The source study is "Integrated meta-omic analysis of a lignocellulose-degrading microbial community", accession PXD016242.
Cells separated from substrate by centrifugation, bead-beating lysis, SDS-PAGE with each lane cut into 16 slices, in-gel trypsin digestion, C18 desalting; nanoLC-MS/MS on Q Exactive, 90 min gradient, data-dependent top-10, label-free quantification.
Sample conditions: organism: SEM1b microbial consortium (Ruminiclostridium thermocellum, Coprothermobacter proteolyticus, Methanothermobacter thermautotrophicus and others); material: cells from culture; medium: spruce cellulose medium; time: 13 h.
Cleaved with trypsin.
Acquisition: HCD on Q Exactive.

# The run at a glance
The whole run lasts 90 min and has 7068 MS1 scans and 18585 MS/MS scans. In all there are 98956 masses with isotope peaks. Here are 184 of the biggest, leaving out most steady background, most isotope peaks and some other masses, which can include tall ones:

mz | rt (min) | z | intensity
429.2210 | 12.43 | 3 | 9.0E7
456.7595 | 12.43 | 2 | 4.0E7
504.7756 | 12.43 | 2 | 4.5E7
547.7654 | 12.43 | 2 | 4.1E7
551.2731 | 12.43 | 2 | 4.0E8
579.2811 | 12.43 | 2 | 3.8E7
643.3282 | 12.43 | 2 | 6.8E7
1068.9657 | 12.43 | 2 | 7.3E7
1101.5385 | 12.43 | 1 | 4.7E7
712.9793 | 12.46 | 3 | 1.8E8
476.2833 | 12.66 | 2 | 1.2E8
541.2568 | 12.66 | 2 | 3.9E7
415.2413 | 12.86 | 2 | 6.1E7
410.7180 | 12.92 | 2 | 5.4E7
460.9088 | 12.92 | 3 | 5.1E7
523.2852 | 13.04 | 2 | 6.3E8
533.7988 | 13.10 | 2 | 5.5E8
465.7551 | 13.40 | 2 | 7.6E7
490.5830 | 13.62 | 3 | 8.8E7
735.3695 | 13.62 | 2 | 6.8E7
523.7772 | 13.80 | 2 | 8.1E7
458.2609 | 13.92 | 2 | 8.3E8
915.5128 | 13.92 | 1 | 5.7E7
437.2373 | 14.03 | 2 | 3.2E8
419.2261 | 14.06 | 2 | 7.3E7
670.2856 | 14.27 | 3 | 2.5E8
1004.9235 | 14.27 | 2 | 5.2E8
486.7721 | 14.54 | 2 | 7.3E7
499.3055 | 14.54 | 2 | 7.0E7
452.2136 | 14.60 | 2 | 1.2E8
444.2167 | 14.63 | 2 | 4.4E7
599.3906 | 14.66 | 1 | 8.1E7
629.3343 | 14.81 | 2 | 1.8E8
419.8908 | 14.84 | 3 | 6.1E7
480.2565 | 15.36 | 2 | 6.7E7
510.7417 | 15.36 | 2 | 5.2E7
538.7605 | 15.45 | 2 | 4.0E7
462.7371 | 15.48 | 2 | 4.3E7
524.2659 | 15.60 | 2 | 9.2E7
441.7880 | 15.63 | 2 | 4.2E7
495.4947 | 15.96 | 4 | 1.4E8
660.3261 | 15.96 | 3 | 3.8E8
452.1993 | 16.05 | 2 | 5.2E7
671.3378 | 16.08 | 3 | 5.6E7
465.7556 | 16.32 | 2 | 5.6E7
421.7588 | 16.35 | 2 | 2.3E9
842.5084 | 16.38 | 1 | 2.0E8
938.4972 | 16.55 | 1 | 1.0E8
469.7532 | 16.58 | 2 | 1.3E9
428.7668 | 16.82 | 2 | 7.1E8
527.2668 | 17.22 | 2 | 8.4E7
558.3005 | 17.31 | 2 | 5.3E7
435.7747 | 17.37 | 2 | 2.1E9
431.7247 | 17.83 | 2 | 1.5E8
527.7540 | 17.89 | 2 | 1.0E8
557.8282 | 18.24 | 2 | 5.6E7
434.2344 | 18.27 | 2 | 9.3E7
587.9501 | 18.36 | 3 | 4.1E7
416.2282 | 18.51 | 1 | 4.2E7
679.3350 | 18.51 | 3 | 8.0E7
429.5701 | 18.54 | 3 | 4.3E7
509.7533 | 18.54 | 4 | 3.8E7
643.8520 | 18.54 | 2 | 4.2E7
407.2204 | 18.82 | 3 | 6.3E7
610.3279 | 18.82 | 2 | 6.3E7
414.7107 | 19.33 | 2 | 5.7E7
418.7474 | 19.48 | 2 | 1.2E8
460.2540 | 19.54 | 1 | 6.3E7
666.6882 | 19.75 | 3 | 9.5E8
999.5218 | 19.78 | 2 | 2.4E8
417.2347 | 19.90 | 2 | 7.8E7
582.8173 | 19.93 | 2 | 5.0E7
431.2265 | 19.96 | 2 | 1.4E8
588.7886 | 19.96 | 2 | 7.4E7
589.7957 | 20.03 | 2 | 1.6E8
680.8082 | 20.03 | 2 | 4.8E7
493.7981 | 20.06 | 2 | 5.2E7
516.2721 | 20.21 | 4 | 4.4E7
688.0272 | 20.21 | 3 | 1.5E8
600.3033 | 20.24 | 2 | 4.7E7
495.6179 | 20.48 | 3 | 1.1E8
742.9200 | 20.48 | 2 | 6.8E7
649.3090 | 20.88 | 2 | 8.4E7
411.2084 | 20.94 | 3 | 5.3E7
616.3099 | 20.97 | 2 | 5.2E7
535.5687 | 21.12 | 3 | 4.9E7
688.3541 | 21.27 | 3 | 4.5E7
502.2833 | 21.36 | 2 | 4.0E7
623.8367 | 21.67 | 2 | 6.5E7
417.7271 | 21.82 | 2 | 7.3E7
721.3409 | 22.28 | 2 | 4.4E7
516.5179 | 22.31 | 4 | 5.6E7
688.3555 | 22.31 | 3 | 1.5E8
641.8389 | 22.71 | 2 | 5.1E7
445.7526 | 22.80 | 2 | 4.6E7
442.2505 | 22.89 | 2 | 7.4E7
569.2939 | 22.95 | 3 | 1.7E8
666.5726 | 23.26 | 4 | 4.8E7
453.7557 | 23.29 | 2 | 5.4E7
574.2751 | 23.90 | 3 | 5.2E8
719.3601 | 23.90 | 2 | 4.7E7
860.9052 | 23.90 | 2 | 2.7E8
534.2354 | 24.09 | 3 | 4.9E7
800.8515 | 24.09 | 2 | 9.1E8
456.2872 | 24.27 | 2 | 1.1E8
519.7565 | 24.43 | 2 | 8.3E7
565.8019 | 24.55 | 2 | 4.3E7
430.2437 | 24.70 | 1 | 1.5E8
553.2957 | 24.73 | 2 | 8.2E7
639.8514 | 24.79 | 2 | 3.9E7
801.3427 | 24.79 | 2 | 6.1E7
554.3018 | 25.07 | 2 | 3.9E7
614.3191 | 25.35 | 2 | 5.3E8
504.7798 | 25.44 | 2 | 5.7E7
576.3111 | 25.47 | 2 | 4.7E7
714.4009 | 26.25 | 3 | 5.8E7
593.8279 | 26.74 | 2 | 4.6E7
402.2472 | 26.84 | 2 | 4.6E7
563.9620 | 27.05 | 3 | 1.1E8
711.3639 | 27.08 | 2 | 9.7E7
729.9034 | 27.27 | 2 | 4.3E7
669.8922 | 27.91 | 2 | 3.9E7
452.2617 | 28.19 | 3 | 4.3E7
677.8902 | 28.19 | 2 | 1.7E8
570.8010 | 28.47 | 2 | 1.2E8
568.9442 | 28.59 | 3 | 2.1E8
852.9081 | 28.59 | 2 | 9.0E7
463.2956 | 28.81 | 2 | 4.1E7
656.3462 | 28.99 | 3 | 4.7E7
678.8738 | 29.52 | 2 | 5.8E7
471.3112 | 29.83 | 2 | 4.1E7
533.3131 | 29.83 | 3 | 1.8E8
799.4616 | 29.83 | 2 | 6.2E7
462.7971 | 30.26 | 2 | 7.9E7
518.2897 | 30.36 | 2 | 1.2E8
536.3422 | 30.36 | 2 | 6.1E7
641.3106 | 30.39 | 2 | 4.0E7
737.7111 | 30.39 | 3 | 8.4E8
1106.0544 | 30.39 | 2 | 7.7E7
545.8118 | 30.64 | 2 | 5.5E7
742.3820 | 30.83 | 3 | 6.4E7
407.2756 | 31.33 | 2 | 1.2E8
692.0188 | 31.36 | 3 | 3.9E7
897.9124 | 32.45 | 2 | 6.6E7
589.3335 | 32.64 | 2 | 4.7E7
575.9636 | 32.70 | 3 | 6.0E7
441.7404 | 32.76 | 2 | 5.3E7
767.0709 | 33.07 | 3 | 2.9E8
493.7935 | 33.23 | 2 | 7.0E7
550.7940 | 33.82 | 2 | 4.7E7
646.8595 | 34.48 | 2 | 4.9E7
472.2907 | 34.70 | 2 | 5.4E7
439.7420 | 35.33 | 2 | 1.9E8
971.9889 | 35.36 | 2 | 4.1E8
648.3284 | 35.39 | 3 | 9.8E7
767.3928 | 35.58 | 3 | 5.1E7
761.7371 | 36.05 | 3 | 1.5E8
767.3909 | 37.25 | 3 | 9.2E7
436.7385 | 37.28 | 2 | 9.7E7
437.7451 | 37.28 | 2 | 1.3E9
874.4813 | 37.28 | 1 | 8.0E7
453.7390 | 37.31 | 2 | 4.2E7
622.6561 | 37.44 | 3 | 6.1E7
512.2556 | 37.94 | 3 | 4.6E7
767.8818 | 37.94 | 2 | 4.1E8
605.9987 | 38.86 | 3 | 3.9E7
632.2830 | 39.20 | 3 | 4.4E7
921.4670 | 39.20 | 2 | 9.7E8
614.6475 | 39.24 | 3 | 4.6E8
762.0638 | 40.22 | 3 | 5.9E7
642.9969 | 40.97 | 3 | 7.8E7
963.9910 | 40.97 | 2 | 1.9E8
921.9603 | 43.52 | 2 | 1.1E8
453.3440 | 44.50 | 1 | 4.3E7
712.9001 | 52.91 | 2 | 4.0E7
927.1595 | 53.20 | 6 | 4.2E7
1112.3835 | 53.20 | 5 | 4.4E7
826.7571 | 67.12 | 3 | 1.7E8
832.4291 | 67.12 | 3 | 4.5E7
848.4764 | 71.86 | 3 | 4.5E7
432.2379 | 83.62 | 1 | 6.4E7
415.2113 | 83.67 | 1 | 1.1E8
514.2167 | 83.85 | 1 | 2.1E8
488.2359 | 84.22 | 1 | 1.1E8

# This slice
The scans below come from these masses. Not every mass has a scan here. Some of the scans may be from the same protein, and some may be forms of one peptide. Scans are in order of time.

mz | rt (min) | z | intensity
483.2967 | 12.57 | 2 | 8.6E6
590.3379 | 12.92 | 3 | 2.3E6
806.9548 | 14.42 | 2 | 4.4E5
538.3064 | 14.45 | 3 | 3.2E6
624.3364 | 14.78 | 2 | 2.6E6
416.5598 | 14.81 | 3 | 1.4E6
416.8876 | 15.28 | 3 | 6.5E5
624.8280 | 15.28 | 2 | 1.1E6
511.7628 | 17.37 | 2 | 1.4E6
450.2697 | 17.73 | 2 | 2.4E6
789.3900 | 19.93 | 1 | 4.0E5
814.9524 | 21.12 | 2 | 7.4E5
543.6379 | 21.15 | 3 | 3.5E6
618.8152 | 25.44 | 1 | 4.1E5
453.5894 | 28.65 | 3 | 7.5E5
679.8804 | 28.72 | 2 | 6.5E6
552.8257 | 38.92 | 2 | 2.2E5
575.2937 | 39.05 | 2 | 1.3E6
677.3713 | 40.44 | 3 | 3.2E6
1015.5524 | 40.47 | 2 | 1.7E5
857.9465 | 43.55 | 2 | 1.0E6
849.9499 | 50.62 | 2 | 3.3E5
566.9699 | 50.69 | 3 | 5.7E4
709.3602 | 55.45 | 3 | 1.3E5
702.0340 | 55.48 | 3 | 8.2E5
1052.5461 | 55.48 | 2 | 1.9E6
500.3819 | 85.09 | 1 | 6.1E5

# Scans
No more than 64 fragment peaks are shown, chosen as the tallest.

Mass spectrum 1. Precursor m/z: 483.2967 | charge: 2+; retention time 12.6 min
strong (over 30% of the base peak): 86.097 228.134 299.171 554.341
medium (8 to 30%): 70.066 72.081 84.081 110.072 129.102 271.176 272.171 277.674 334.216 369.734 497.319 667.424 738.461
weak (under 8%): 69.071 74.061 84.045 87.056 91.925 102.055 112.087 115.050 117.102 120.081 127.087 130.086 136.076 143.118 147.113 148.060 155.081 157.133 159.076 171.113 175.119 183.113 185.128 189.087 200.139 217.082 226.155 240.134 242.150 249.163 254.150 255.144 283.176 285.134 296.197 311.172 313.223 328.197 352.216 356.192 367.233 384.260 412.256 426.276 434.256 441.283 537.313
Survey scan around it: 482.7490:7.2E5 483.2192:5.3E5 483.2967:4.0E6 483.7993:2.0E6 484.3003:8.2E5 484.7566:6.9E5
What it could be:
1) GGIALGPKPR [0.99]
Source protein: Large ribosomal subunit protein uL4 (rplD, A3DJH3, Acetivibrio thermocellus)
Labelled peaks:
* 175.119 = y1
* 272.171 = y2
* 497.319 = y4
* 554.341 = y5
* 277.674 = y5(2+)
* 667.424 = y6
* 334.216 = y6(2+)
* 738.461 = y7
* 369.734 = y7(2+)
* 426.276 = y8(2+)
* 115.050 = b2
* 228.134 = b3
* 299.171 = b4
* 412.256 = b5
* 255.144 = y2-NH3
* 537.313 = y5-NH3
* 87.056 = a2
* 200.139 = a3
* 271.176 = a4
* 384.260 = a5
* 127.087 = internal GP-CO
* 143.118 = internal GI-CO
* 155.081 = internal GP
* 157.133 = internal IA-CO
* 171.113 = internal GI
* 185.128 = internal IA
* 226.155 = internal PK
* 242.150 = internal GIA
* 283.176 = internal GPK
* 70.066 = imm(P)
* 84.081 = imm(K-NH3)
* 86.097 = imm(L/I)
* 112.087 = imm(R-NH3)

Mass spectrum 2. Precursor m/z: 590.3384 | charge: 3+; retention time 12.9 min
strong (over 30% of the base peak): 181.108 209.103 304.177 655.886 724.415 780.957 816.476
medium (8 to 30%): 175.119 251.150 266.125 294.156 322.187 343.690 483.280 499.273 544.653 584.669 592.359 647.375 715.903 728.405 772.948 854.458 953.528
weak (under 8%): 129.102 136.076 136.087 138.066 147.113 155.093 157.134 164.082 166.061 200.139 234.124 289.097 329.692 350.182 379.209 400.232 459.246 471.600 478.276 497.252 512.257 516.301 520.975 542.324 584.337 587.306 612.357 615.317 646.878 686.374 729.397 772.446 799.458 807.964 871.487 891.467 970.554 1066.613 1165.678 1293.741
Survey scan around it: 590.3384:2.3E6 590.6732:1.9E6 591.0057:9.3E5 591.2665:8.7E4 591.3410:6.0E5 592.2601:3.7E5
What it could be:
1) HAIHQVIVNQLANRR [0.99]
Source protein: Large ribosomal subunit protein uL4 (rplD, A3DJH3, Acetivibrio thermocellus)
Labelled peaks:
* 175.119 = y1
* 516.301 = y4
* 871.487 = y7
* 970.554 = y8
* 542.324 = y9(2+)
* 655.886 = y11(2+)
* 724.415 = y12(2+)
* 483.280 = y12(3+)
* 780.957 = y13(2+)
* 520.975 = y13(3+)
* 816.476 = y14(2+)
* 544.653 = y14(3+)
* 209.103 = b2
* 322.187 = b3
* 459.246 = b4
* 587.306 = b5
* 294.156 = b5(2+)
* 686.374 = b6
* 343.690 = b6(2+)
* 799.458 = b7
* 400.232 = b7(2+)
* 499.273 = y4-NH3
* 612.357 = y5-NH3
* 854.458 = y7-NH3
* 953.528 = y8-NH3
* 1066.613 = y9-NH3
* 1165.678 = y10-NH3
* 1293.741 = y11-NH3
* 647.375 = y11-NH3(2+)
* 715.903 = y12-NH3(2+)
* 772.446 = y13-NH3(2+)
* 807.964 = y14-NH3(2+)
* 304.177 = b3-H2O
* 181.108 = a2
* 584.337 = parent-H2O(3+)
* 584.669 = parent-NH3(3+)
* 251.150 = internal IH
* 266.125 = internal HQ
* 379.209 = internal IHQ
* 478.276 = internal IHQV

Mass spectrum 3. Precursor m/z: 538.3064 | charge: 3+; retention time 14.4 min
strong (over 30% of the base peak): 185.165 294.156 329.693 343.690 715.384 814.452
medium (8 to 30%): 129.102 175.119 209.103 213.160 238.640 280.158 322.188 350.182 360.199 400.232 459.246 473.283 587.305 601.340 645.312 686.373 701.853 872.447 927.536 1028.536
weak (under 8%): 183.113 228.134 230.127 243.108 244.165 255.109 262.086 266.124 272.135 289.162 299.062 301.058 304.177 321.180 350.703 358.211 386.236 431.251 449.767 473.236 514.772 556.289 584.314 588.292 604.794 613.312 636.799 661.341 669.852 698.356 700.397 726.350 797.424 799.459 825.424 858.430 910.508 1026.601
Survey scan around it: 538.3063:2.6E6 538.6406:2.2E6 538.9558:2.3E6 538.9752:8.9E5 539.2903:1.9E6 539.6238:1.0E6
Compared with scan 2, this peptide measures about 156.10 Da lighter. Shared peaks include scan 2's b4, b5, b5(2+), b6, b6(2+), b7, b7(2+) and y1. Shifted by that mass: scan 2's y4 to 360.199 (y3 here), y7 to 715.384 (y6 here), y8 to 814.452 (y7 here).
What it could be:
1) HAIHQVIVNQLANR [0.99]
Source protein: Large ribosomal subunit protein uL4 (rplD, A3DJH3, Acetivibrio thermocellus)
Labelled peaks:
* 175.119 = y1
* 289.162 = y2
* 360.199 = y3
* 473.283 = y4
* 601.340 = y5
* 715.384 = y6
* 814.452 = y7
* 927.536 = y8
* 1026.601 = y9
* 209.103 = b2
* 322.188 = b3
* 459.246 = b4
* 230.127 = b4(2+)
* 587.305 = b5
* 294.156 = b5(2+)
* 686.373 = b6
* 343.690 = b6(2+)
* 799.459 = b7
* 400.232 = b7(2+)
* 449.767 = b8(2+)
* 272.135 = y2-NH3
* 584.314 = y5-NH3
* 698.356 = y6-NH3
* 797.424 = y7-NH3
* 910.508 = y8-NH3
* 304.177 = b3-H2O
* 431.251 = a4
* 228.134 = internal QV
* 243.108 = internal NQ
* 266.124 = internal HQ
Looks chimeric with: IVLNM(ox)GVGDVKDNPK, 3+, precursor 538.96. Ions: b2 213.160, y2 244.165, y3 358.211, y4 473.236, y6 700.397, y8 872.447, y10 1028.536

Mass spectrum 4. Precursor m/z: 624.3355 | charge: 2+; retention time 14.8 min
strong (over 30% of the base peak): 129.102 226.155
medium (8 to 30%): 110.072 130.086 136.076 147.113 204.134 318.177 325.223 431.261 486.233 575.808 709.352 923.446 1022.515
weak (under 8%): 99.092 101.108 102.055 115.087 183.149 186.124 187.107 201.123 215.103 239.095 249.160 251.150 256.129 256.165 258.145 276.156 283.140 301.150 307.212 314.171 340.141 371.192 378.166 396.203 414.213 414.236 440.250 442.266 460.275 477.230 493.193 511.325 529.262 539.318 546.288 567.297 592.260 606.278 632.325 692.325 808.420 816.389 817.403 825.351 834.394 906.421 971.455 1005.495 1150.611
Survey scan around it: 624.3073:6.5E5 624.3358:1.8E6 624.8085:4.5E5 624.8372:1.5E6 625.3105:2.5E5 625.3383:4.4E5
What it could be:
1) PKVDVYDINGK [0.99]
Source protein: Large ribosomal subunit protein uL4 (rplD, A3DJH3, Acetivibrio thermocellus)
Labelled peaks:
* 147.113 = y1
* 204.134 = y2
* 318.177 = y3
* 431.261 = y4
* 546.288 = y5
* 709.352 = y6
* 808.420 = y7
* 923.446 = y8
* 1022.515 = y9
* 1150.611 = y10
* 575.808 = y10(2+)
* 226.155 = b2
* 325.223 = b3
* 440.250 = b4
* 539.318 = b5
* 817.403 = b7
* 129.102 = y1-H2O
* 130.086 = y1-NH3
* 186.124 = y2-H2O
* 187.107 = y2-NH3
* 301.150 = y3-NH3
* 414.236 = y4-NH3
* 529.262 = y5-NH3
* 692.325 = y6-NH3
* 396.203 = y7-NH3(2+)
* 906.421 = y8-NH3
* 1005.495 = y9-NH3
* 567.297 = y10-NH3(2+)
* 307.212 = b3-H2O
* 511.325 = a5
* 215.103 = internal VD
* 314.171 = internal VDV
* 378.166 = internal DVY
* 442.266 = internal KVDV
* 477.230 = internal VDVY
* 493.193 = internal DVYD
* 101.108 = imm(K)
* 136.076 = imm(Y)

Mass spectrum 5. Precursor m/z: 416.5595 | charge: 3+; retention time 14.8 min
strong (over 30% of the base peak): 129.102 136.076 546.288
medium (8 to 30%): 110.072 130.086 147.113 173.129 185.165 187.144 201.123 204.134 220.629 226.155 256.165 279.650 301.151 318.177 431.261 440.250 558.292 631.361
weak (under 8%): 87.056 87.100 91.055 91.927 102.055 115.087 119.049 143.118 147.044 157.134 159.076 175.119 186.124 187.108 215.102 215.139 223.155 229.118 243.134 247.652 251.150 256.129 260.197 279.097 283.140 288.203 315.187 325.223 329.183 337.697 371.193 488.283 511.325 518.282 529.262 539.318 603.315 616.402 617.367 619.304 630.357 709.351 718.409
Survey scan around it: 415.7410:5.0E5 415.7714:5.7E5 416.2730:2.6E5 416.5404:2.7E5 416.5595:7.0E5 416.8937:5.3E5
The same neutral mass as scan 4, at another charge and at about the same time. The peaks in common include scan 4's b4, b5, y1, y2, y3, y4, y5 and y6.
What it could be:
1) PKVDVYDINGK [0.99]
Source protein: Large ribosomal subunit protein uL4 (rplD, A3DJH3, Acetivibrio thermocellus)
Labelled peaks:
* 147.113 = y1
* 204.134 = y2
* 318.177 = y3
* 431.261 = y4
* 546.288 = y5
* 709.351 = y6
* 226.155 = b2
* 325.223 = b3
* 440.250 = b4
* 220.629 = b4(2+)
* 539.318 = b5
* 129.102 = y1-H2O
* 130.086 = y1-NH3
* 186.124 = y2-H2O
* 187.108 = y2-NH3
* 301.151 = y3-NH3
* 529.262 = y5-NH3
* 511.325 = a5
* 201.123 = internal DI-CO
* 215.102 = internal VD
* 229.118 = internal DI
* 279.097 = internal YD
* 87.056 = imm(N)
* 136.076 = imm(Y)

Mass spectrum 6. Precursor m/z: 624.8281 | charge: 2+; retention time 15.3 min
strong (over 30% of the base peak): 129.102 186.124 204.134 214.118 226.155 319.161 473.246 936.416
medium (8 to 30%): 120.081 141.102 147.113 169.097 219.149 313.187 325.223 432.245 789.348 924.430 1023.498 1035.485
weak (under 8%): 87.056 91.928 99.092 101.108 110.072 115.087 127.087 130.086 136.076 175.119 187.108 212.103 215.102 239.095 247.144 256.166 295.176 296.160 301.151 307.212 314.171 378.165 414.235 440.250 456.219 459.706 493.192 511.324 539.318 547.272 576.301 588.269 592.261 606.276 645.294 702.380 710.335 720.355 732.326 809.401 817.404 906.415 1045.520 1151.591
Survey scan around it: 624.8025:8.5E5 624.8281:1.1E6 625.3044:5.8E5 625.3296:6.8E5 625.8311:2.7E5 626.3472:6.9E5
Against scan 5, this peptide measures about 0.98 Da heavier. Shared peaks include that scan's b2, b3, b4, b5, y1 and y2. Moved by the same mass: scan 5's y3 to 319.161, y4 to 432.245, y5 to 547.272, y6 to 710.335.
What it could be:
1) PKVDVYDIN(deam)GK [0.99]
Source protein: Large ribosomal subunit protein uL4 (rplD, A3DJH3, Acetivibrio thermocellus)
Labelled peaks:
* 147.113 = y1
* 204.134 = y2
* 319.161 = y3
* 432.245 = y4
* 547.272 = y5
* 710.335 = y6
* 809.401 = y7
* 924.430 = y8
* 1023.498 = y9
* 1151.591 = y10
* 576.301 = y10(2+)
* 226.155 = b2
* 325.223 = b3
* 440.250 = b4
* 539.318 = b5
* 702.380 = b6
* 817.404 = b7
* 1045.520 = b9
* 129.102 = y1-H2O
* 130.086 = y1-NH3
* 186.124 = y2-H2O
* 187.108 = y2-NH3
* 301.151 = y3-H2O
* 414.235 = y4-H2O
* 906.415 = y8-H2O
* 307.212 = b3-H2O
* 511.324 = a5
* 314.171 = internal VDV
* 378.165 = internal DVY
* 493.192 = internal DVYD
* 101.108 = imm(K)
* 136.076 = imm(Y)

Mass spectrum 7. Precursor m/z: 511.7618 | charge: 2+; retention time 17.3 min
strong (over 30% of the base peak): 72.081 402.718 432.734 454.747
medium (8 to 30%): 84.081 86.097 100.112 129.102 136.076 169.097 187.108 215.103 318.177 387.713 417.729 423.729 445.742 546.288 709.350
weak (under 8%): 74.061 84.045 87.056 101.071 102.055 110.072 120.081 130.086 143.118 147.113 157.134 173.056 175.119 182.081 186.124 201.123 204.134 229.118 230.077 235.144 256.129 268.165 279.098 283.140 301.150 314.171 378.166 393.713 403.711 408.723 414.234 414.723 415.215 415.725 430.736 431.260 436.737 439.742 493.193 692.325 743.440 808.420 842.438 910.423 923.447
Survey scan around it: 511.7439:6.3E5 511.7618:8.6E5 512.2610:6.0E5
Against scan 4, this peptide measures about 225.15 Da lighter. Recurring here: that scan's y1, y2, y3, y4, y5, y6, y7 and y8. Moved by the same mass: scan 4's b4 to 215.103 (b2 here), b5 to 314.171 (b3 here).
What it could be:
1) VDVYDINGK [0.99]
Source protein: Large ribosomal subunit protein uL4 (rplD, A3DJH3, Acetivibrio thermocellus)
Labelled peaks:
* 147.113 = y1
* 204.134 = y2
* 318.177 = y3
* 431.260 = y4
* 546.288 = y5
* 709.350 = y6
* 808.420 = y7
* 923.447 = y8
* 215.103 = b2
* 314.171 = b3
* 129.102 = y1-H2O
* 130.086 = y1-NH3
* 186.124 = y2-H2O
* 301.150 = y3-NH3
* 414.234 = y4-NH3
* 692.325 = y6-NH3
* 187.108 = a2
* 378.166 = internal DVY
* 493.193 = internal DVYD
* 72.081 = imm(V)
* 84.081 = imm(K-NH3)
* 86.097 = imm(L/I)
* 87.056 = imm(N)
* 136.076 = imm(Y)

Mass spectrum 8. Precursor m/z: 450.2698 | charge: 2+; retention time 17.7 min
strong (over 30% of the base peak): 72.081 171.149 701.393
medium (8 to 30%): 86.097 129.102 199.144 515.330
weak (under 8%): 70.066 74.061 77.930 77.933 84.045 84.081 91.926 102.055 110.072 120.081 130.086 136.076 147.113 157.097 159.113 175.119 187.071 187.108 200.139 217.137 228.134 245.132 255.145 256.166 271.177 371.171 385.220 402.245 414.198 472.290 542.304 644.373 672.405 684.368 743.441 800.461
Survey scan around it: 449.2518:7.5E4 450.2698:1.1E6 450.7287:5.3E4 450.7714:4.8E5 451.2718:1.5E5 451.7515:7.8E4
What it could be:
1) VVGEINLR [0.99]
Source protein: Large ribosomal subunit protein uL4 (rplD, A3DJH3, Acetivibrio thermocellus)
Labelled peaks:
* 175.119 = y1
* 402.245 = y3
* 515.330 = y4
* 644.373 = y5
* 701.393 = y6
* 800.461 = y7
* 199.144 = b2
* 256.166 = b3
* 271.177 = y2-NH3
* 385.220 = y3-NH3
* 684.368 = y6-NH3
* 171.149 = a2
* 129.102 = internal VG-CO
* 157.097 = internal VG
* 187.071 = internal GE
* 200.139 = internal IN-CO
* 228.134 = internal IN
* 414.198 = internal GEIN
* 72.081 = imm(V)
* 84.045 = imm(E-H2O)
* 86.097 = imm(L/I)
* 102.055 = imm(E)

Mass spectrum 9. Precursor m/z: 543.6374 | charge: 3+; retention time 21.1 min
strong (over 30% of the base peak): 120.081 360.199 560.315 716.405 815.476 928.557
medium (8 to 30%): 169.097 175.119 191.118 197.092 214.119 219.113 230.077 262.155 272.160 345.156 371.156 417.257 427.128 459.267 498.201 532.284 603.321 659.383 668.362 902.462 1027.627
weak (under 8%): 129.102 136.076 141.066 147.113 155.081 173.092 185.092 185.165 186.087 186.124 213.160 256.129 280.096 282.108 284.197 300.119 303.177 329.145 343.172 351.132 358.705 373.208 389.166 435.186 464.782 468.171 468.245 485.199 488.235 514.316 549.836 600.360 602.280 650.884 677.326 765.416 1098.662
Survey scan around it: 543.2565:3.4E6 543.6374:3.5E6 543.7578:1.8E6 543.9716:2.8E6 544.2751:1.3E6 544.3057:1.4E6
What it could be:
1) VNDTTAVLVLADKNR [0.99]
Source protein: Large ribosomal subunit protein uL4 (rplD, A3DJH3, Acetivibrio thermocellus)
Labelled peaks:
* 175.119 = y1
* 417.257 = y3
* 532.284 = y4
* 603.321 = y5
* 716.405 = y6
* 358.705 = y6(2+)
* 815.476 = y7
* 928.557 = y8
* 464.782 = y8(2+)
* 1027.627 = y9
* 514.316 = y9(2+)
* 1098.662 = y10
* 549.836 = y10(2+)
* 600.360 = y11(2+)
* 650.884 = y12(2+)
* 765.416 = y14(2+)
* 214.119 = b2
* 329.145 = b3
* 602.280 = b6
* 197.092 = b2-NH3
* 186.124 = a2
* 272.160 = internal TAV
* 284.197 = internal AVL
* 373.208 = internal TTAV
* 389.166 = internal DTTA

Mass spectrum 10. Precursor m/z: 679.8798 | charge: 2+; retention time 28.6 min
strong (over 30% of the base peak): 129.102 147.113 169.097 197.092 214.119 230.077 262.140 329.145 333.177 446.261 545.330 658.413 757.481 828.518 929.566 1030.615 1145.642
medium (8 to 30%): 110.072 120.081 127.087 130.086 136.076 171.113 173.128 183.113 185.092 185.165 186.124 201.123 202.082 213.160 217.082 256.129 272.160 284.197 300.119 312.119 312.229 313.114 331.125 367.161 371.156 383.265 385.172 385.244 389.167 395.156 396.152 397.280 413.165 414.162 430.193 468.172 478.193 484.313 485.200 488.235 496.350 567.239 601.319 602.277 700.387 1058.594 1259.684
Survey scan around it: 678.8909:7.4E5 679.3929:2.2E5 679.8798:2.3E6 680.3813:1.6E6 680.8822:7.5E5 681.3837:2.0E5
Relative to scan 9, this peptide measures about 270.15 Da lighter. The peaks in common include scan 9's b2, b3 and b6. Moved by the same mass: that scan's y3 to 147.113 (y1 here), y4 to 262.140 (y2 here), y5 to 333.177 (y3 here), y6 to 446.261 (y4 here), y7 to 545.330 (y5 here).
What it could be:
1) VNDTTAVLVLADK [0.99]
Source protein: Large ribosomal subunit protein uL4 (rplD, A3DJH3, Acetivibrio thermocellus)
Labelled peaks:
* 147.113 = y1
* 262.140 = y2
* 333.177 = y3
* 446.261 = y4
* 545.330 = y5
* 658.413 = y6
* 757.481 = y7
* 828.518 = y8
* 929.566 = y9
* 1030.615 = y10
* 1145.642 = y11
* 1259.684 = y12
* 214.119 = b2
* 329.145 = b3
* 430.193 = b4
* 602.277 = b6
* 129.102 = y1-H2O
* 130.086 = y1-NH3
* 197.092 = b2-NH3
* 312.119 = b3-NH3
* 413.165 = b4-NH3
* 186.124 = a2
* 171.113 = internal AV
* 185.165 = internal VL-CO
* 202.082 = internal ND-CO
* 213.160 = internal VL
* 217.082 = internal DT
* 230.077 = internal ND
* 272.160 = internal TAV
* 284.197 = internal AVL
* 312.229 = internal VLV
* 313.114 = internal NDT-H2O
* 331.125 = internal NDT
* 383.265 = internal AVLV
* 385.244 = internal TAVL
* 389.167 = internal DTTA
* 397.280 = internal LVLA

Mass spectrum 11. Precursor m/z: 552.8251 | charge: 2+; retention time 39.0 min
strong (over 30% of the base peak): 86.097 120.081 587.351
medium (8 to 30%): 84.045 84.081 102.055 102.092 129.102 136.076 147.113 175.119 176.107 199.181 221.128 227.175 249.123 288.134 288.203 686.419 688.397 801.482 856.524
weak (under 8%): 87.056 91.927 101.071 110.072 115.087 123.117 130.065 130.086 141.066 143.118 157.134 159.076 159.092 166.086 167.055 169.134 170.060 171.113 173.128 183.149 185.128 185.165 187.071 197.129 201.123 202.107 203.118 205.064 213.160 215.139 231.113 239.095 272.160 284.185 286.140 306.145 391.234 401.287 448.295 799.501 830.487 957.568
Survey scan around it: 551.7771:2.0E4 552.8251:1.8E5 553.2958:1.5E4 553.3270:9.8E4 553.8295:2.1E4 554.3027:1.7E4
What it could be:
1) FTGLVGEILR [0.99]
Source protein: DegV family protein (COPRO5265_0590, B5Y848, Coprothermobacter proteolyticus)
Labelled peaks:
* 175.119 = y1
* 288.203 = y2
* 401.287 = y3
* 587.351 = y5
* 686.419 = y6
* 799.501 = y7
* 856.524 = y8
* 957.568 = y9
* 249.123 = b2
* 306.145 = b3
* 231.113 = b2-H2O
* 288.134 = b3-H2O
* 221.128 = a2
* 141.066 = internal TG-H2O
* 143.118 = internal GL-CO
* 159.076 = internal TG
* 171.113 = internal GL
* 185.165 = internal LV-CO
* 187.071 = internal GE
* 199.181 = internal IL-CO
* 213.160 = internal LV
* 227.175 = internal IL
* 272.160 = internal TGL
* 286.140 = internal VGE
* 84.045 = imm(E-H2O)
* 86.097 = imm(L/I)
* 102.055 = imm(E)
* 120.081 = imm(F)

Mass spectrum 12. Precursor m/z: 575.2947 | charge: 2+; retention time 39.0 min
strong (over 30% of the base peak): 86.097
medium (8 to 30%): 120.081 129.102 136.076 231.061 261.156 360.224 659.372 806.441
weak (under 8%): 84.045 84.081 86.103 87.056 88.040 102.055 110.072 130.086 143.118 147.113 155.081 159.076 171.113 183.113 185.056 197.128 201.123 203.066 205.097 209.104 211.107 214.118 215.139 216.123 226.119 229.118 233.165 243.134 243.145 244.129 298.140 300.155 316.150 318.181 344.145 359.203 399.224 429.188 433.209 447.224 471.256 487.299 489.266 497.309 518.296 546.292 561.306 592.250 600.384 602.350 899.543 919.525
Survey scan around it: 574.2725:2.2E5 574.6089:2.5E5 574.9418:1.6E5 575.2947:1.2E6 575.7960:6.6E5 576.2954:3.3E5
What it could be:
1) DDIFGIEVNK [0.99]
Source protein: Large ribosomal subunit protein uL4 (rplD, A3DJH3, Acetivibrio thermocellus)
Labelled peaks:
* 147.113 = y1
* 261.156 = y2
* 360.224 = y3
* 489.266 = y4
* 602.350 = y5
* 659.372 = y6
* 806.441 = y7
* 919.525 = y8
* 231.061 = b2
* 344.145 = b3
* 129.102 = y1-H2O
* 130.086 = y1-NH3
* 243.145 = y2-H2O
* 244.129 = y2-NH3
* 471.256 = y4-H2O
* 88.040 = a1
* 203.066 = a2
* 316.150 = a3
* 143.118 = internal GI-CO
* 171.113 = internal GI
* 201.123 = internal DI-CO
* 205.097 = internal FG
* 214.118 = internal VN
* 215.139 = internal IE-CO
* 229.118 = internal DI
* 243.134 = internal IE
* 300.155 = internal GIE
* 318.181 = internal IFG
* 399.224 = internal GIEV
* 433.209 = internal DIFG
* 447.224 = internal FGIE
* 84.045 = imm(E-H2O)
* 84.081 = imm(K-NH3)
* 86.097 = imm(L/I)
* 87.056 = imm(N)
* 102.055 = imm(E)
* 120.081 = imm(F)

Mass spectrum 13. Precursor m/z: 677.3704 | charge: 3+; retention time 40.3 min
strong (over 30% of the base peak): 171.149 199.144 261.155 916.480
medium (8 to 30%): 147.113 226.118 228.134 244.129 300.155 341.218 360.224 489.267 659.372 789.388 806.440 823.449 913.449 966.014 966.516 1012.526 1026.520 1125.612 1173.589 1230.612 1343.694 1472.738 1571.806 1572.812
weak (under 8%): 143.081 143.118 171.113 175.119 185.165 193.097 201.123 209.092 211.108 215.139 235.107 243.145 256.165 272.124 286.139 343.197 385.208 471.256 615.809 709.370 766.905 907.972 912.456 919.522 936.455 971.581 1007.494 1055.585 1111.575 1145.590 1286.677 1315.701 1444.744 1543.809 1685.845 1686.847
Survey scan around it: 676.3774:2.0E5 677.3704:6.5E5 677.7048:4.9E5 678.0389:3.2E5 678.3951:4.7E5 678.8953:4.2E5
Compared with scan 12, this peptide measures about 880.51 Da heavier. Shared peaks include scan 12's y1, y2, y3, y4, y6, y7 and y8. Moved by the same mass: scan 12's b2 to 1111.575 (b10 here).
What it could be:
1) VVGEINLRDDIFGIEVNK [0.99]
Source protein: Large ribosomal subunit protein uL4 (rplD, A3DJH3, Acetivibrio thermocellus)
Labelled peaks:
* 147.113 = y1
* 261.155 = y2
* 360.224 = y3
* 489.267 = y4
* 659.372 = y6
* 806.440 = y7
* 919.522 = y8
* 766.905 = y13(2+)
* 823.449 = y14(2+)
* 916.480 = y16(2+)
* 966.014 = y17(2+)
* 199.144 = b2
* 256.165 = b3
* 385.208 = b4
* 1111.575 = b10
* 243.145 = y2-H2O
* 244.129 = y2-NH3
* 343.197 = y3-NH3
* 471.256 = y4-H2O
* 907.972 = y16-NH3(2+)
* 171.149 = a2
* 143.118 = internal GI-CO
* 171.113 = internal GI
* 228.134 = internal IN
* 286.139 = internal VGE
* 300.155 = internal GEI
* 341.218 = internal INL
* 966.516 = y17(2+) 13C

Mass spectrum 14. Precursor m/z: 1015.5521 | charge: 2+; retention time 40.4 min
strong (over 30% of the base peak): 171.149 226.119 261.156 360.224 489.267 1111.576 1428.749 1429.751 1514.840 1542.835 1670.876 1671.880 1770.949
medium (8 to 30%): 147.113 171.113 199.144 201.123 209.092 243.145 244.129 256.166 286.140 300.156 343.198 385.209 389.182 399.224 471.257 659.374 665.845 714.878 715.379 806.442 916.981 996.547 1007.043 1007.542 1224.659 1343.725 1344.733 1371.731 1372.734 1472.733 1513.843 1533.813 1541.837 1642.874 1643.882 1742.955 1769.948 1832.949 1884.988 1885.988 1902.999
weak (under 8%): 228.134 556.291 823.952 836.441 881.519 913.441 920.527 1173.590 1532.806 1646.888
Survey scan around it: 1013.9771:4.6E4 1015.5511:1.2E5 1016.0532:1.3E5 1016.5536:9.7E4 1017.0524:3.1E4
The same neutral mass as scan 13, at another charge and at about the same time. The peaks in common include scan 13's b4, b10, y1, y2, y3, y4, y6 and y7.
What it could be:
1) VVGEINLRDDIFGIEVNK [0.99]
Source protein: Large ribosomal subunit protein uL4 (rplD, A3DJH3, Acetivibrio thermocellus)
Labelled peaks:
* 147.113 = y1
* 261.156 = y2
* 360.224 = y3
* 489.267 = y4
* 659.374 = y6
* 806.442 = y7
* 1532.806 = y13
* 199.144 = b2
* 256.166 = b3
* 385.209 = b4
* 881.519 = b8
* 996.547 = b9
* 1111.576 = b10
* 556.291 = b10(2+)
* 1224.659 = b11
* 1371.731 = b12
* 1428.749 = b13
* 714.878 = b13(2+)
* 1541.837 = b14
* 1670.876 = b15
* 1769.948 = b16
* 243.145 = y2-H2O
* 244.129 = y2-NH3
* 343.198 = y3-NH3
* 471.257 = y4-H2O
* 171.149 = a2
* 1343.725 = a12
* 1513.843 = a14
* 1642.874 = a15
* 1007.043 = parent-NH3(2+)
* 171.113 = internal GI
* 228.134 = internal IN
* 286.140 = internal VGE
* 300.156 = internal GEI
* 399.224 = internal VGEI
* 1007.542 = parent-NH3(2+) 13C
* 1344.733 = a12 13C
* 1372.734 = b12 13C
* 1429.751 = b13 13C
* 1514.840 = a14 13C
* 1533.813 = y13 13C
* 1643.882 = a15 13C
* 1671.880 = b15 13C
* 1770.949 = b16 13C

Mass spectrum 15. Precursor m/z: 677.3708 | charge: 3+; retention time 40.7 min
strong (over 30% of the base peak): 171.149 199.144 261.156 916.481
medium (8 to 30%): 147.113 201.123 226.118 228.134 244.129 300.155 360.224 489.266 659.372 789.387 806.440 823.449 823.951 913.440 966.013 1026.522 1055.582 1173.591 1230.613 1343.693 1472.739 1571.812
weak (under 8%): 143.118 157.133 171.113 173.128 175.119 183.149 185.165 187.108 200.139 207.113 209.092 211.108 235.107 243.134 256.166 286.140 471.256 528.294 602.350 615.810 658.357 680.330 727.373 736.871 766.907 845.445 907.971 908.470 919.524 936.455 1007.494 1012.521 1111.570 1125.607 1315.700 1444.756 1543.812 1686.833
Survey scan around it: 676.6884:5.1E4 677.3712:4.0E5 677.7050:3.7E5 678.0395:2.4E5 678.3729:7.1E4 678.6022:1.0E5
Same neutral mass as scan 14, at another charge and at about the same time. Recurring here: scan 14's b3, b10, y1, y2, y3, y4, y6 and y7.
What it could be:
1) VVGEINLRDDIFGIEVNK [0.99]
Source protein: Large ribosomal subunit protein uL4 (rplD, A3DJH3, Acetivibrio thermocellus)
Labelled peaks:
* 147.113 = y1
* 261.156 = y2
* 360.224 = y3
* 489.266 = y4
* 602.350 = y5
* 659.372 = y6
* 806.440 = y7
* 919.524 = y8
* 766.907 = y13(2+)
* 823.449 = y14(2+)
* 916.481 = y16(2+)
* 966.013 = y17(2+)
* 199.144 = b2
* 256.166 = b3
* 1111.570 = b10
* 244.129 = y2-NH3
* 471.256 = y4-H2O
* 907.971 = y16-NH3(2+)
* 171.149 = a2
* 143.118 = internal GI-CO
* 171.113 = internal GI
* 200.139 = internal IN-CO
* 228.134 = internal IN
* 243.134 = internal EI
* 286.140 = internal VGE
* 300.155 = internal GEI
* 823.951 = y14(2+) 13C
* 908.470 = y16-NH3(2+) 13C

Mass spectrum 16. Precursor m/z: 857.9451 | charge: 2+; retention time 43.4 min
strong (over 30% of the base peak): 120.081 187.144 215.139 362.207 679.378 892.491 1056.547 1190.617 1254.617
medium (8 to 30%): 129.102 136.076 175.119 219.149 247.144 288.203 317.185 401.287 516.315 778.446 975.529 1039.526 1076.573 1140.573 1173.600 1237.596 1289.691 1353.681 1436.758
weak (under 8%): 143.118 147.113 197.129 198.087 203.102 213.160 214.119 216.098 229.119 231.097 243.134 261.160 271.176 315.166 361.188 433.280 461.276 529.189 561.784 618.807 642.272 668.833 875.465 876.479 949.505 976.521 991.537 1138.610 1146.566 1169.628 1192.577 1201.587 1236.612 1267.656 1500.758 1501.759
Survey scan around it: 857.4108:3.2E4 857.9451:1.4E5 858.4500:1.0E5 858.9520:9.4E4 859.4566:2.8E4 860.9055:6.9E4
What it could be:
1) TLFVNTM(ox)NVYDIIR [0.99]
Source protein: Large ribosomal subunit protein uL4 (rplD, A3DJH3, Acetivibrio thermocellus)
Labelled peaks:
* 175.119 = y1
* 288.203 = y2
* 401.287 = y3
* 516.315 = y4
* 679.378 = y5
* 778.446 = y6
* 892.491 = y7
* 1039.526 = y8
* 1140.573 = y9
* 1254.617 = y10
* 1353.681 = y11
* 1500.758 = y12
* 215.139 = b2
* 362.207 = b3
* 461.276 = b4
* 271.176 = y2-NH3
* 875.465 = y7-NH3
* 975.529 = y8-CH4SO
* 1076.573 = y9-CH4SO
* 561.784 = y9-H2O(2+)
* 1190.617 = y10-CH4SO
* 1236.612 = y10-H2O
* 1237.596 = y10-NH3
* 618.807 = y10-H2O(2+)
* 1289.691 = y11-CH4SO
* 668.833 = y11-NH3(2+)
* 1436.758 = y12-CH4SO
* 197.129 = b2-H2O
* 187.144 = a2
* 433.280 = a4
* 198.087 = internal NT-H2O
* 214.119 = internal VN
* 216.098 = internal NT
* 219.149 = internal FV-CO
* 229.119 = internal DI
* 247.144 = internal FV
* 261.160 = internal LF
* 315.166 = internal VNT
* 361.188 = internal FVN
* 120.081 = imm(F)
* 136.076 = imm(Y)
* 1501.759 = y12 13C

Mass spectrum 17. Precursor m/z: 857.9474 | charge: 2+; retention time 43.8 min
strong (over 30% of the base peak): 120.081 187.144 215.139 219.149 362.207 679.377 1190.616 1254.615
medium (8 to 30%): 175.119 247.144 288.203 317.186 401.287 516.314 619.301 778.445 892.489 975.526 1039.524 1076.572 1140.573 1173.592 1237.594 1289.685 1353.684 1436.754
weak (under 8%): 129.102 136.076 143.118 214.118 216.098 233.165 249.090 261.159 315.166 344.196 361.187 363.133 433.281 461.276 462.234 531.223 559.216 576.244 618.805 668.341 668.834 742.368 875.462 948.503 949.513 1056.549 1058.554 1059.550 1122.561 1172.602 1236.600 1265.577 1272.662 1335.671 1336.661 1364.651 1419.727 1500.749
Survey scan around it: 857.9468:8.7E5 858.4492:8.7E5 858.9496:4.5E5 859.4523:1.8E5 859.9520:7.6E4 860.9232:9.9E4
The same precursor as scan 16 and at about the same time. Recurring here: that scan's y5, y6, y7, y8, y9, y10, y11 and y12.
What it could be:
1) TLFVNTM(ox)NVYDIIR [0.99]
Source protein: Large ribosomal subunit protein uL4 (rplD, A3DJH3, Acetivibrio thermocellus)
Labelled peaks:
* 175.119 = y1
* 288.203 = y2
* 401.287 = y3
* 516.314 = y4
* 679.377 = y5
* 778.445 = y6
* 892.489 = y7
* 1039.524 = y8
* 1140.573 = y9
* 1254.615 = y10
* 1353.684 = y11
* 1500.749 = y12
* 215.139 = b2
* 362.207 = b3
* 461.276 = b4
* 875.462 = y7-NH3
* 975.526 = y8-CH4SO
* 1076.572 = y9-CH4SO
* 1122.561 = y9-H2O
* 1190.616 = y10-CH4SO
* 1236.600 = y10-H2O
* 1237.594 = y10-NH3
* 618.805 = y10-H2O(2+)
* 619.301 = y10-NH3(2+)
* 1289.685 = y11-CH4SO
* 1335.671 = y11-H2O
* 1336.661 = y11-NH3
* 668.341 = y11-H2O(2+)
* 668.834 = y11-NH3(2+)
* 1436.754 = y12-CH4SO
* 742.368 = y12-NH3(2+)
* 344.196 = b3-H2O
* 187.144 = a2
* 433.281 = a4
* 214.118 = internal VN
* 216.098 = internal NT
* 219.149 = internal FV-CO
* 233.165 = internal LF-CO
* 247.144 = internal FV
* 249.090 = internal TM(ox)
* 261.159 = internal LF
* 315.166 = internal VNT
* 361.187 = internal FVN
* 363.133 = internal NTM(ox)
* 462.234 = internal FVNT
* 120.081 = imm(F)
* 136.076 = imm(Y)

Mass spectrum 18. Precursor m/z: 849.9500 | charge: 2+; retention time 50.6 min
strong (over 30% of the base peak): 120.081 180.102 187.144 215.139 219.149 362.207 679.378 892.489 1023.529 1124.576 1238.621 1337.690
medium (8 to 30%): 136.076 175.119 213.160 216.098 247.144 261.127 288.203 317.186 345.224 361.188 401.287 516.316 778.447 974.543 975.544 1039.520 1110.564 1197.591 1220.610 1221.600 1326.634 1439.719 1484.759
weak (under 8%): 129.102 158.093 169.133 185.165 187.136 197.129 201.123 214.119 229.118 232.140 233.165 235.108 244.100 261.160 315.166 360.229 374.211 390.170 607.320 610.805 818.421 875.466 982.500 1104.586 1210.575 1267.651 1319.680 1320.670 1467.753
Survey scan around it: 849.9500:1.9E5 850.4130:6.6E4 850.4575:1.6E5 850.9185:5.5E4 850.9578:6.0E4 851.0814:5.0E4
Relative to scan 16, the neutral mass is about 15.99 Da lighter. Recurring here: that scan's b3, y1, y2, y3, y4, y5, y6 and y7. Moved by the same mass: scan 16's y8 to 1023.529, y9 to 1124.576, y10 to 1238.621, y11 to 1337.690, y12 to 1484.759.
What it could be:
1) TLFVNTMNVYDIIR [0.99]
Source protein: Large ribosomal subunit protein uL4 (rplD, A3DJH3, Acetivibrio thermocellus)
Labelled peaks:
* 175.119 = y1
* 288.203 = y2
* 401.287 = y3
* 516.316 = y4
* 679.378 = y5
* 778.447 = y6
* 892.489 = y7
* 1023.529 = y8
* 1124.576 = y9
* 1238.621 = y10
* 1337.690 = y11
* 1484.759 = y12
* 215.139 = b2
* 362.207 = b3
* 158.093 = y1-NH3
* 875.466 = y7-NH3
* 1220.610 = y10-H2O
* 1221.600 = y10-NH3
* 610.805 = y10-H2O(2+)
* 1319.680 = y11-H2O
* 1320.670 = y11-NH3
* 197.129 = b2-H2O
* 187.144 = a2
* 201.123 = internal DI-CO
* 214.119 = internal VN
* 216.098 = internal NT
* 219.149 = internal FV-CO
* 229.118 = internal DI
* 233.165 = internal LF-CO
* 247.144 = internal FV
* 261.160 = internal LF
* 315.166 = internal VNT
* 360.229 = internal LFV
* 361.188 = internal FVN
* 120.081 = imm(F)
* 136.076 = imm(Y)
Looks chimeric with: IM(ox)LESAGFEVFDLGR, 2+, precursor 850.42. Ions: y2 232.140, b2 261.127, y3 345.224, b3 374.211, y5 607.320, y8 982.500, y9 1039.520, y10 1110.564, y11 1197.591, y12 1326.634, y13 1439.719

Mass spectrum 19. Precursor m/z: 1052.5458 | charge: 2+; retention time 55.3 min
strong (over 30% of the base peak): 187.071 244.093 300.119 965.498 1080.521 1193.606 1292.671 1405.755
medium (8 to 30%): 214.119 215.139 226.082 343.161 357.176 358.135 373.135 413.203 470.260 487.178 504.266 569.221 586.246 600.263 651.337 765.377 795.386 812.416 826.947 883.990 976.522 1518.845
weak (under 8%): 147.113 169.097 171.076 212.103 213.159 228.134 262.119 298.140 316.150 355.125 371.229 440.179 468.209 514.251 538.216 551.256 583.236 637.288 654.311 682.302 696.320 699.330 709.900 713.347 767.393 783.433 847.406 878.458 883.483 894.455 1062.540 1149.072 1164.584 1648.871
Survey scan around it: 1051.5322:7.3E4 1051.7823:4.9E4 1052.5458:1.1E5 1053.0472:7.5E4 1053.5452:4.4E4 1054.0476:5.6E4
What it could be:
1) VNENELLVLDSLNFDEIK [0.99]
Source protein: Large ribosomal subunit protein uL4 (rplD, A3DJH3, Acetivibrio thermocellus)
Labelled peaks:
* 147.113 = y1
* 504.266 = y4
* 651.337 = y5
* 765.377 = y6
* 878.458 = y7
* 965.498 = y8
* 1080.521 = y9
* 1193.606 = y10
* 1292.671 = y11
* 1405.755 = y12
* 1518.845 = y13
* 214.119 = b2
* 343.161 = b3
* 586.246 = b5
* 699.330 = b6
* 812.416 = b7
* 371.229 = y3-H2O
* 440.179 = b4-NH3
* 569.221 = b5-NH3
* 682.302 = b6-NH3
* 795.386 = b7-NH3
* 894.455 = b8-NH3
* 213.159 = internal LV
* 226.082 = internal NE-H2O
* 228.134 = internal LN
* 244.093 = internal NE
* 262.119 = internal NF
* 298.140 = internal LDS-H2O
* 316.150 = internal LDS
* 355.125 = internal ENE-H2O
* 357.176 = internal NEL
* 358.135 = internal NEN
* 373.135 = internal ENE
* 470.260 = internal NELL
* 487.178 = internal NENE

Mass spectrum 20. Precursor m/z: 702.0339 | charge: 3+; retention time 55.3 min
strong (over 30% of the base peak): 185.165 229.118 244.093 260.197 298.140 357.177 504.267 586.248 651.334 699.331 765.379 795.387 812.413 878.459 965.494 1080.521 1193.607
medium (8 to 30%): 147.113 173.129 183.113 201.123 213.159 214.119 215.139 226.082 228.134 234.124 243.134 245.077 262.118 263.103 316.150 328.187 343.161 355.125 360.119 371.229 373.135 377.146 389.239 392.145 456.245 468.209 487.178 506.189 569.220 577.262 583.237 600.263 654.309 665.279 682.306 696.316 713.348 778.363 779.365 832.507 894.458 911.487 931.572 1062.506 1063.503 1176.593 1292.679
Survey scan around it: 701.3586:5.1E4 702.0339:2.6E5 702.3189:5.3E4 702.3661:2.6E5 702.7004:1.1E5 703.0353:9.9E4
Same neutral mass as scan 19, in a different charge state and at about the same time. The peaks in common include scan 19's y4, y5, y6, y7, y8, y9, y10 and y11.
What it could be:
1) VNENELLVLDSLNFDEIK [0.99]
Source protein: Large ribosomal subunit protein uL4 (rplD, A3DJH3, Acetivibrio thermocellus)
Labelled peaks:
* 147.113 = y1
* 260.197 = y2
* 389.239 = y3
* 504.267 = y4
* 651.334 = y5
* 765.379 = y6
* 878.459 = y7
* 965.494 = y8
* 1080.521 = y9
* 1193.607 = y10
* 1292.679 = y11
* 214.119 = b2
* 343.161 = b3
* 586.248 = b5
* 699.331 = b6
* 812.413 = b7
* 911.487 = b8
* 371.229 = y3-H2O
* 1062.506 = y9-H2O
* 1063.503 = y9-NH3
* 569.220 = b5-NH3
* 682.306 = b6-NH3
* 795.387 = b7-NH3
* 894.458 = b8-NH3
* 173.129 = internal SL-CO
* 183.113 = internal SL-H2O
* 185.165 = internal LV-CO
* 201.123 = internal SL
* 213.159 = internal LV
* 215.139 = internal EL-CO
* 226.082 = internal NE-H2O
* 228.134 = internal LN
* 229.118 = internal LD
* 234.124 = internal NF-CO
* 243.134 = internal EL
* 244.093 = internal NE
* 245.077 = internal DE
* 262.118 = internal NF
* 263.103 = internal FD
* 298.140 = internal LDS-H2O
* 316.150 = internal LDS
* 328.187 = internal VLD
* 355.125 = internal ENE-H2O
* 357.177 = internal NEL
* 373.135 = internal ENE
* 377.146 = internal NFD
* 392.145 = internal FDE
* 487.178 = internal NENE
* 506.189 = internal NFDE

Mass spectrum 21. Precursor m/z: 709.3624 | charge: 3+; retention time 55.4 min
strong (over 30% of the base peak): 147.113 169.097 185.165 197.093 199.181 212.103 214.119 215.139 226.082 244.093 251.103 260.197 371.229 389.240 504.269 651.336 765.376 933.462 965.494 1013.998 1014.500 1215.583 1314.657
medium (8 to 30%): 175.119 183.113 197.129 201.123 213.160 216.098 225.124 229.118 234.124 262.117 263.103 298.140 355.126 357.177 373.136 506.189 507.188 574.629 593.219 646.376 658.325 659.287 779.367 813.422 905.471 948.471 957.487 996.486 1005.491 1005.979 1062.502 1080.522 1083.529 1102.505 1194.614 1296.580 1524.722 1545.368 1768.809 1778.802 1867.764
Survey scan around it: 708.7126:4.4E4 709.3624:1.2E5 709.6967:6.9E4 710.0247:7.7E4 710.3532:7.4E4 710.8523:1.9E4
Relative to scan 20, the neutral mass is about 21.99 Da heavier. The peaks in common include scan 20's b2, y1, y2, y3, y4, y5, y6 and y8. Moved by the same mass: that scan's y9 to 1102.505, y10 to 1215.583, y11 to 1314.657.
What it could be:
1) VNENELLVLDSLNFDEIK plus a sodium ion in place of a proton (+21.982 Da), site not determined [0.90]
Source protein: Large ribosomal subunit protein uL4 (rplD, A3DJH3, Acetivibrio thermocellus)
Labelled peaks:
* 147.113 = y1
* 260.197 = y2
* 389.240 = y3
* 504.269 = y4
* 651.336 = y5
* 765.376 = y6
* 965.494 = y8
* 1102.505 = y9
* 1215.583 = y10
* 1314.657 = y11
* 1013.998 = y17(2+)
* 214.119 = b2
* 371.229 = y3-H2O
* 948.471 = y8-NH3
* 1005.491 = y17-NH3(2+)
* 197.093 = b2-NH3
* 183.113 = internal SL-H2O
* 185.165 = internal LV-CO
* 201.123 = internal SL
* 213.160 = internal LV
* 216.098 = internal NE-CO
* 226.082 = internal NE-H2O
* 234.124 = internal NF-CO
* 244.093 = internal NE
* 262.117 = internal NF
* 263.103 = internal FD
* 355.126 = internal ENE-H2O
* 357.177 = internal NEL
* 373.136 = internal ENE
* 506.189 = internal NFDE
* 1014.500 = y17(2+) 13C

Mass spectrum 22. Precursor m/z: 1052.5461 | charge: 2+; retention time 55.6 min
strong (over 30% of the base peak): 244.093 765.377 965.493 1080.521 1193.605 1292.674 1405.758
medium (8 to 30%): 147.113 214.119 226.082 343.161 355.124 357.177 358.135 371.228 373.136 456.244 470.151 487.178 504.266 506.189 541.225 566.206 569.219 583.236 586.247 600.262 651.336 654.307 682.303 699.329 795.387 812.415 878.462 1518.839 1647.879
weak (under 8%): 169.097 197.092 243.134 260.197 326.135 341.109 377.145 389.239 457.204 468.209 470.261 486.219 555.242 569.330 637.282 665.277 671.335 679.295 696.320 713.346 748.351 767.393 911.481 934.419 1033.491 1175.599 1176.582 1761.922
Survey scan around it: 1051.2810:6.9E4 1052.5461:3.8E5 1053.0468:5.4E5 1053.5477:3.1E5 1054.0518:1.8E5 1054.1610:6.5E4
The same precursor as scan 19 and at about the same time. Recurring here: that scan's y6, y7, y8, y9, y10, y11, y12 and y13.
What it could be:
1) VNENELLVLDSLNFDEIK [0.99]
Source protein: Large ribosomal subunit protein uL4 (rplD, A3DJH3, Acetivibrio thermocellus)
Labelled peaks:
* 147.113 = y1
* 260.197 = y2
* 389.239 = y3
* 504.266 = y4
* 651.336 = y5
* 765.377 = y6
* 878.462 = y7
* 965.493 = y8
* 1080.521 = y9
* 1193.605 = y10
* 1292.674 = y11
* 1405.758 = y12
* 1518.839 = y13
* 1647.879 = y14
* 1761.922 = y15
* 214.119 = b2
* 343.161 = b3
* 457.204 = b4
* 586.247 = b5
* 699.329 = b6
* 812.415 = b7
* 911.481 = b8
* 371.228 = y3-H2O
* 748.351 = y6-NH3
* 1175.599 = y10-H2O
* 1176.582 = y10-NH3
* 197.092 = b2-NH3
* 326.135 = b3-NH3
* 569.219 = b5-NH3
* 682.303 = b6-NH3
* 795.387 = b7-NH3
* 671.335 = a6
* 226.082 = internal NE-H2O
* 243.134 = internal EL
* 244.093 = internal NE
* 355.124 = internal ENE-H2O
* 357.177 = internal NEL
* 358.135 = internal NEN
* 373.136 = internal ENE
* 377.145 = internal NFD
* 470.261 = internal NELL
* 486.219 = internal ENEL
* 487.178 = internal NENE
* 506.189 = internal NFDE

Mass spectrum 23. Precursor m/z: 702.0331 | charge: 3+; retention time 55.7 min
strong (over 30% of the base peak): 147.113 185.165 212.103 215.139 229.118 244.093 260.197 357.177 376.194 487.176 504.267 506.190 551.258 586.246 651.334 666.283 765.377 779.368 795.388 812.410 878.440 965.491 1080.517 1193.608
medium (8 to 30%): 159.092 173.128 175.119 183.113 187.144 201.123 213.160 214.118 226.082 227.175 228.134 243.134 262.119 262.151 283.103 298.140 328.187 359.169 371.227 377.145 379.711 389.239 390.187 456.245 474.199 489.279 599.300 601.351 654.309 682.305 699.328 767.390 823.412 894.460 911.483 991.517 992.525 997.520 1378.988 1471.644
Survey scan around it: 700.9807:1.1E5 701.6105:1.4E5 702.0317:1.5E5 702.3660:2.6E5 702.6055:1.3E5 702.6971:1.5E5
The same neutral mass as scan 22, in a different charge state and at about the same time. The peaks in common include scan 22's y2, y3, y4, y5, y6, y8, y9 and y10.
What it could be:
1) VNENELLVLDSLNFDEIK [0.99]
Source protein: Large ribosomal subunit protein uL4 (rplD, A3DJH3, Acetivibrio thermocellus)
Labelled peaks:
* 147.113 = y1
* 260.197 = y2
* 389.239 = y3
* 504.267 = y4
* 651.334 = y5
* 765.377 = y6
* 965.491 = y8
* 1080.517 = y9
* 1193.608 = y10
* 214.118 = b2
* 586.246 = b5
* 699.328 = b6
* 812.410 = b7
* 911.483 = b8
* 371.227 = y3-H2O
* 682.305 = b6-NH3
* 795.388 = b7-NH3
* 894.460 = b8-NH3
* 328.187 = internal VLD
* 357.177 = internal NEL
* 377.145 = internal NFD
* 487.176 = internal NENE
* 506.190 = internal NFDE

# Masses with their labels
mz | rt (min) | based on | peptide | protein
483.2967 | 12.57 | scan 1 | GGIALGPKPR | rplD
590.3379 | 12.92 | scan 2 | HAIHQVIVNQLANRR | rplD
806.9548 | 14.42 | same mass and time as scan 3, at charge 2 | HAIHQVIVNQLANR | rplD
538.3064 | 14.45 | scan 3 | HAIHQVIVNQLANR | rplD
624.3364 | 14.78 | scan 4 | PKVDVYDINGK | rplD
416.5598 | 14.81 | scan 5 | PKVDVYDINGK | rplD
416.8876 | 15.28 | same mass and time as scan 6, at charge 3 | PKVDVYDIN(deam)GK | rplD
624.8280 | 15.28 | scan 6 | PKVDVYDIN(deam)GK | rplD
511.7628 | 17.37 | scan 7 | VDVYDINGK | rplD
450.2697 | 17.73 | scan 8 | VVGEINLR | rplD
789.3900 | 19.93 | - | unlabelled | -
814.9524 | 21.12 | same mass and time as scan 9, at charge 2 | VNDTTAVLVLADKNR | rplD
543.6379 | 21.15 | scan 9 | VNDTTAVLVLADKNR | rplD
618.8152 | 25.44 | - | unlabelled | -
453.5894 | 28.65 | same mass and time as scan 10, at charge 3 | VNDTTAVLVLADK | rplD
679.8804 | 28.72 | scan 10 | VNDTTAVLVLADK | rplD
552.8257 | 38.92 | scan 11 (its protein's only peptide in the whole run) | FTGLVGEILR | DegV family protein (B5Y848) (rests on one peptide)
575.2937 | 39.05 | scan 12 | DDIFGIEVNK | rplD
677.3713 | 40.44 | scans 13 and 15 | VVGEINLRDDIFGIEVNK | rplD
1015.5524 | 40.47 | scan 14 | VVGEINLRDDIFGIEVNK | rplD
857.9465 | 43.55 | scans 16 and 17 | TLFVNTM(ox)NVYDIIR | rplD
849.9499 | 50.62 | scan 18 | TLFVNTMNVYDIIR | rplD
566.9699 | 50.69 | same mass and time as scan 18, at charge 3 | TLFVNTMNVYDIIR | rplD
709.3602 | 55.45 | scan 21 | VNENELLVLDSLNFDEIK + a sodium ion in place of a proton (+21.982 Da) (site open) | rplD
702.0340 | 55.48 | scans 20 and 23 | VNENELLVLDSLNFDEIK | rplD
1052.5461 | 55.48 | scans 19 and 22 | VNENELLVLDSLNFDEIK | rplD
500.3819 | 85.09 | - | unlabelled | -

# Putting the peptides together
- Scans 1, 2, 3, 4, 5, 6, 7, 8, 9, 10, 12, 13, 14, 15, 16, 17, 18, 19, 20, 21, 22 and 23: 12 peptides of Large ribosomal subunit protein uL4 (rplD, A3DJH3, Acetivibrio thermocellus). These scans cover residues 2-45, 86-95, 118-135, 148-162 and 176-189 of its 208 residues.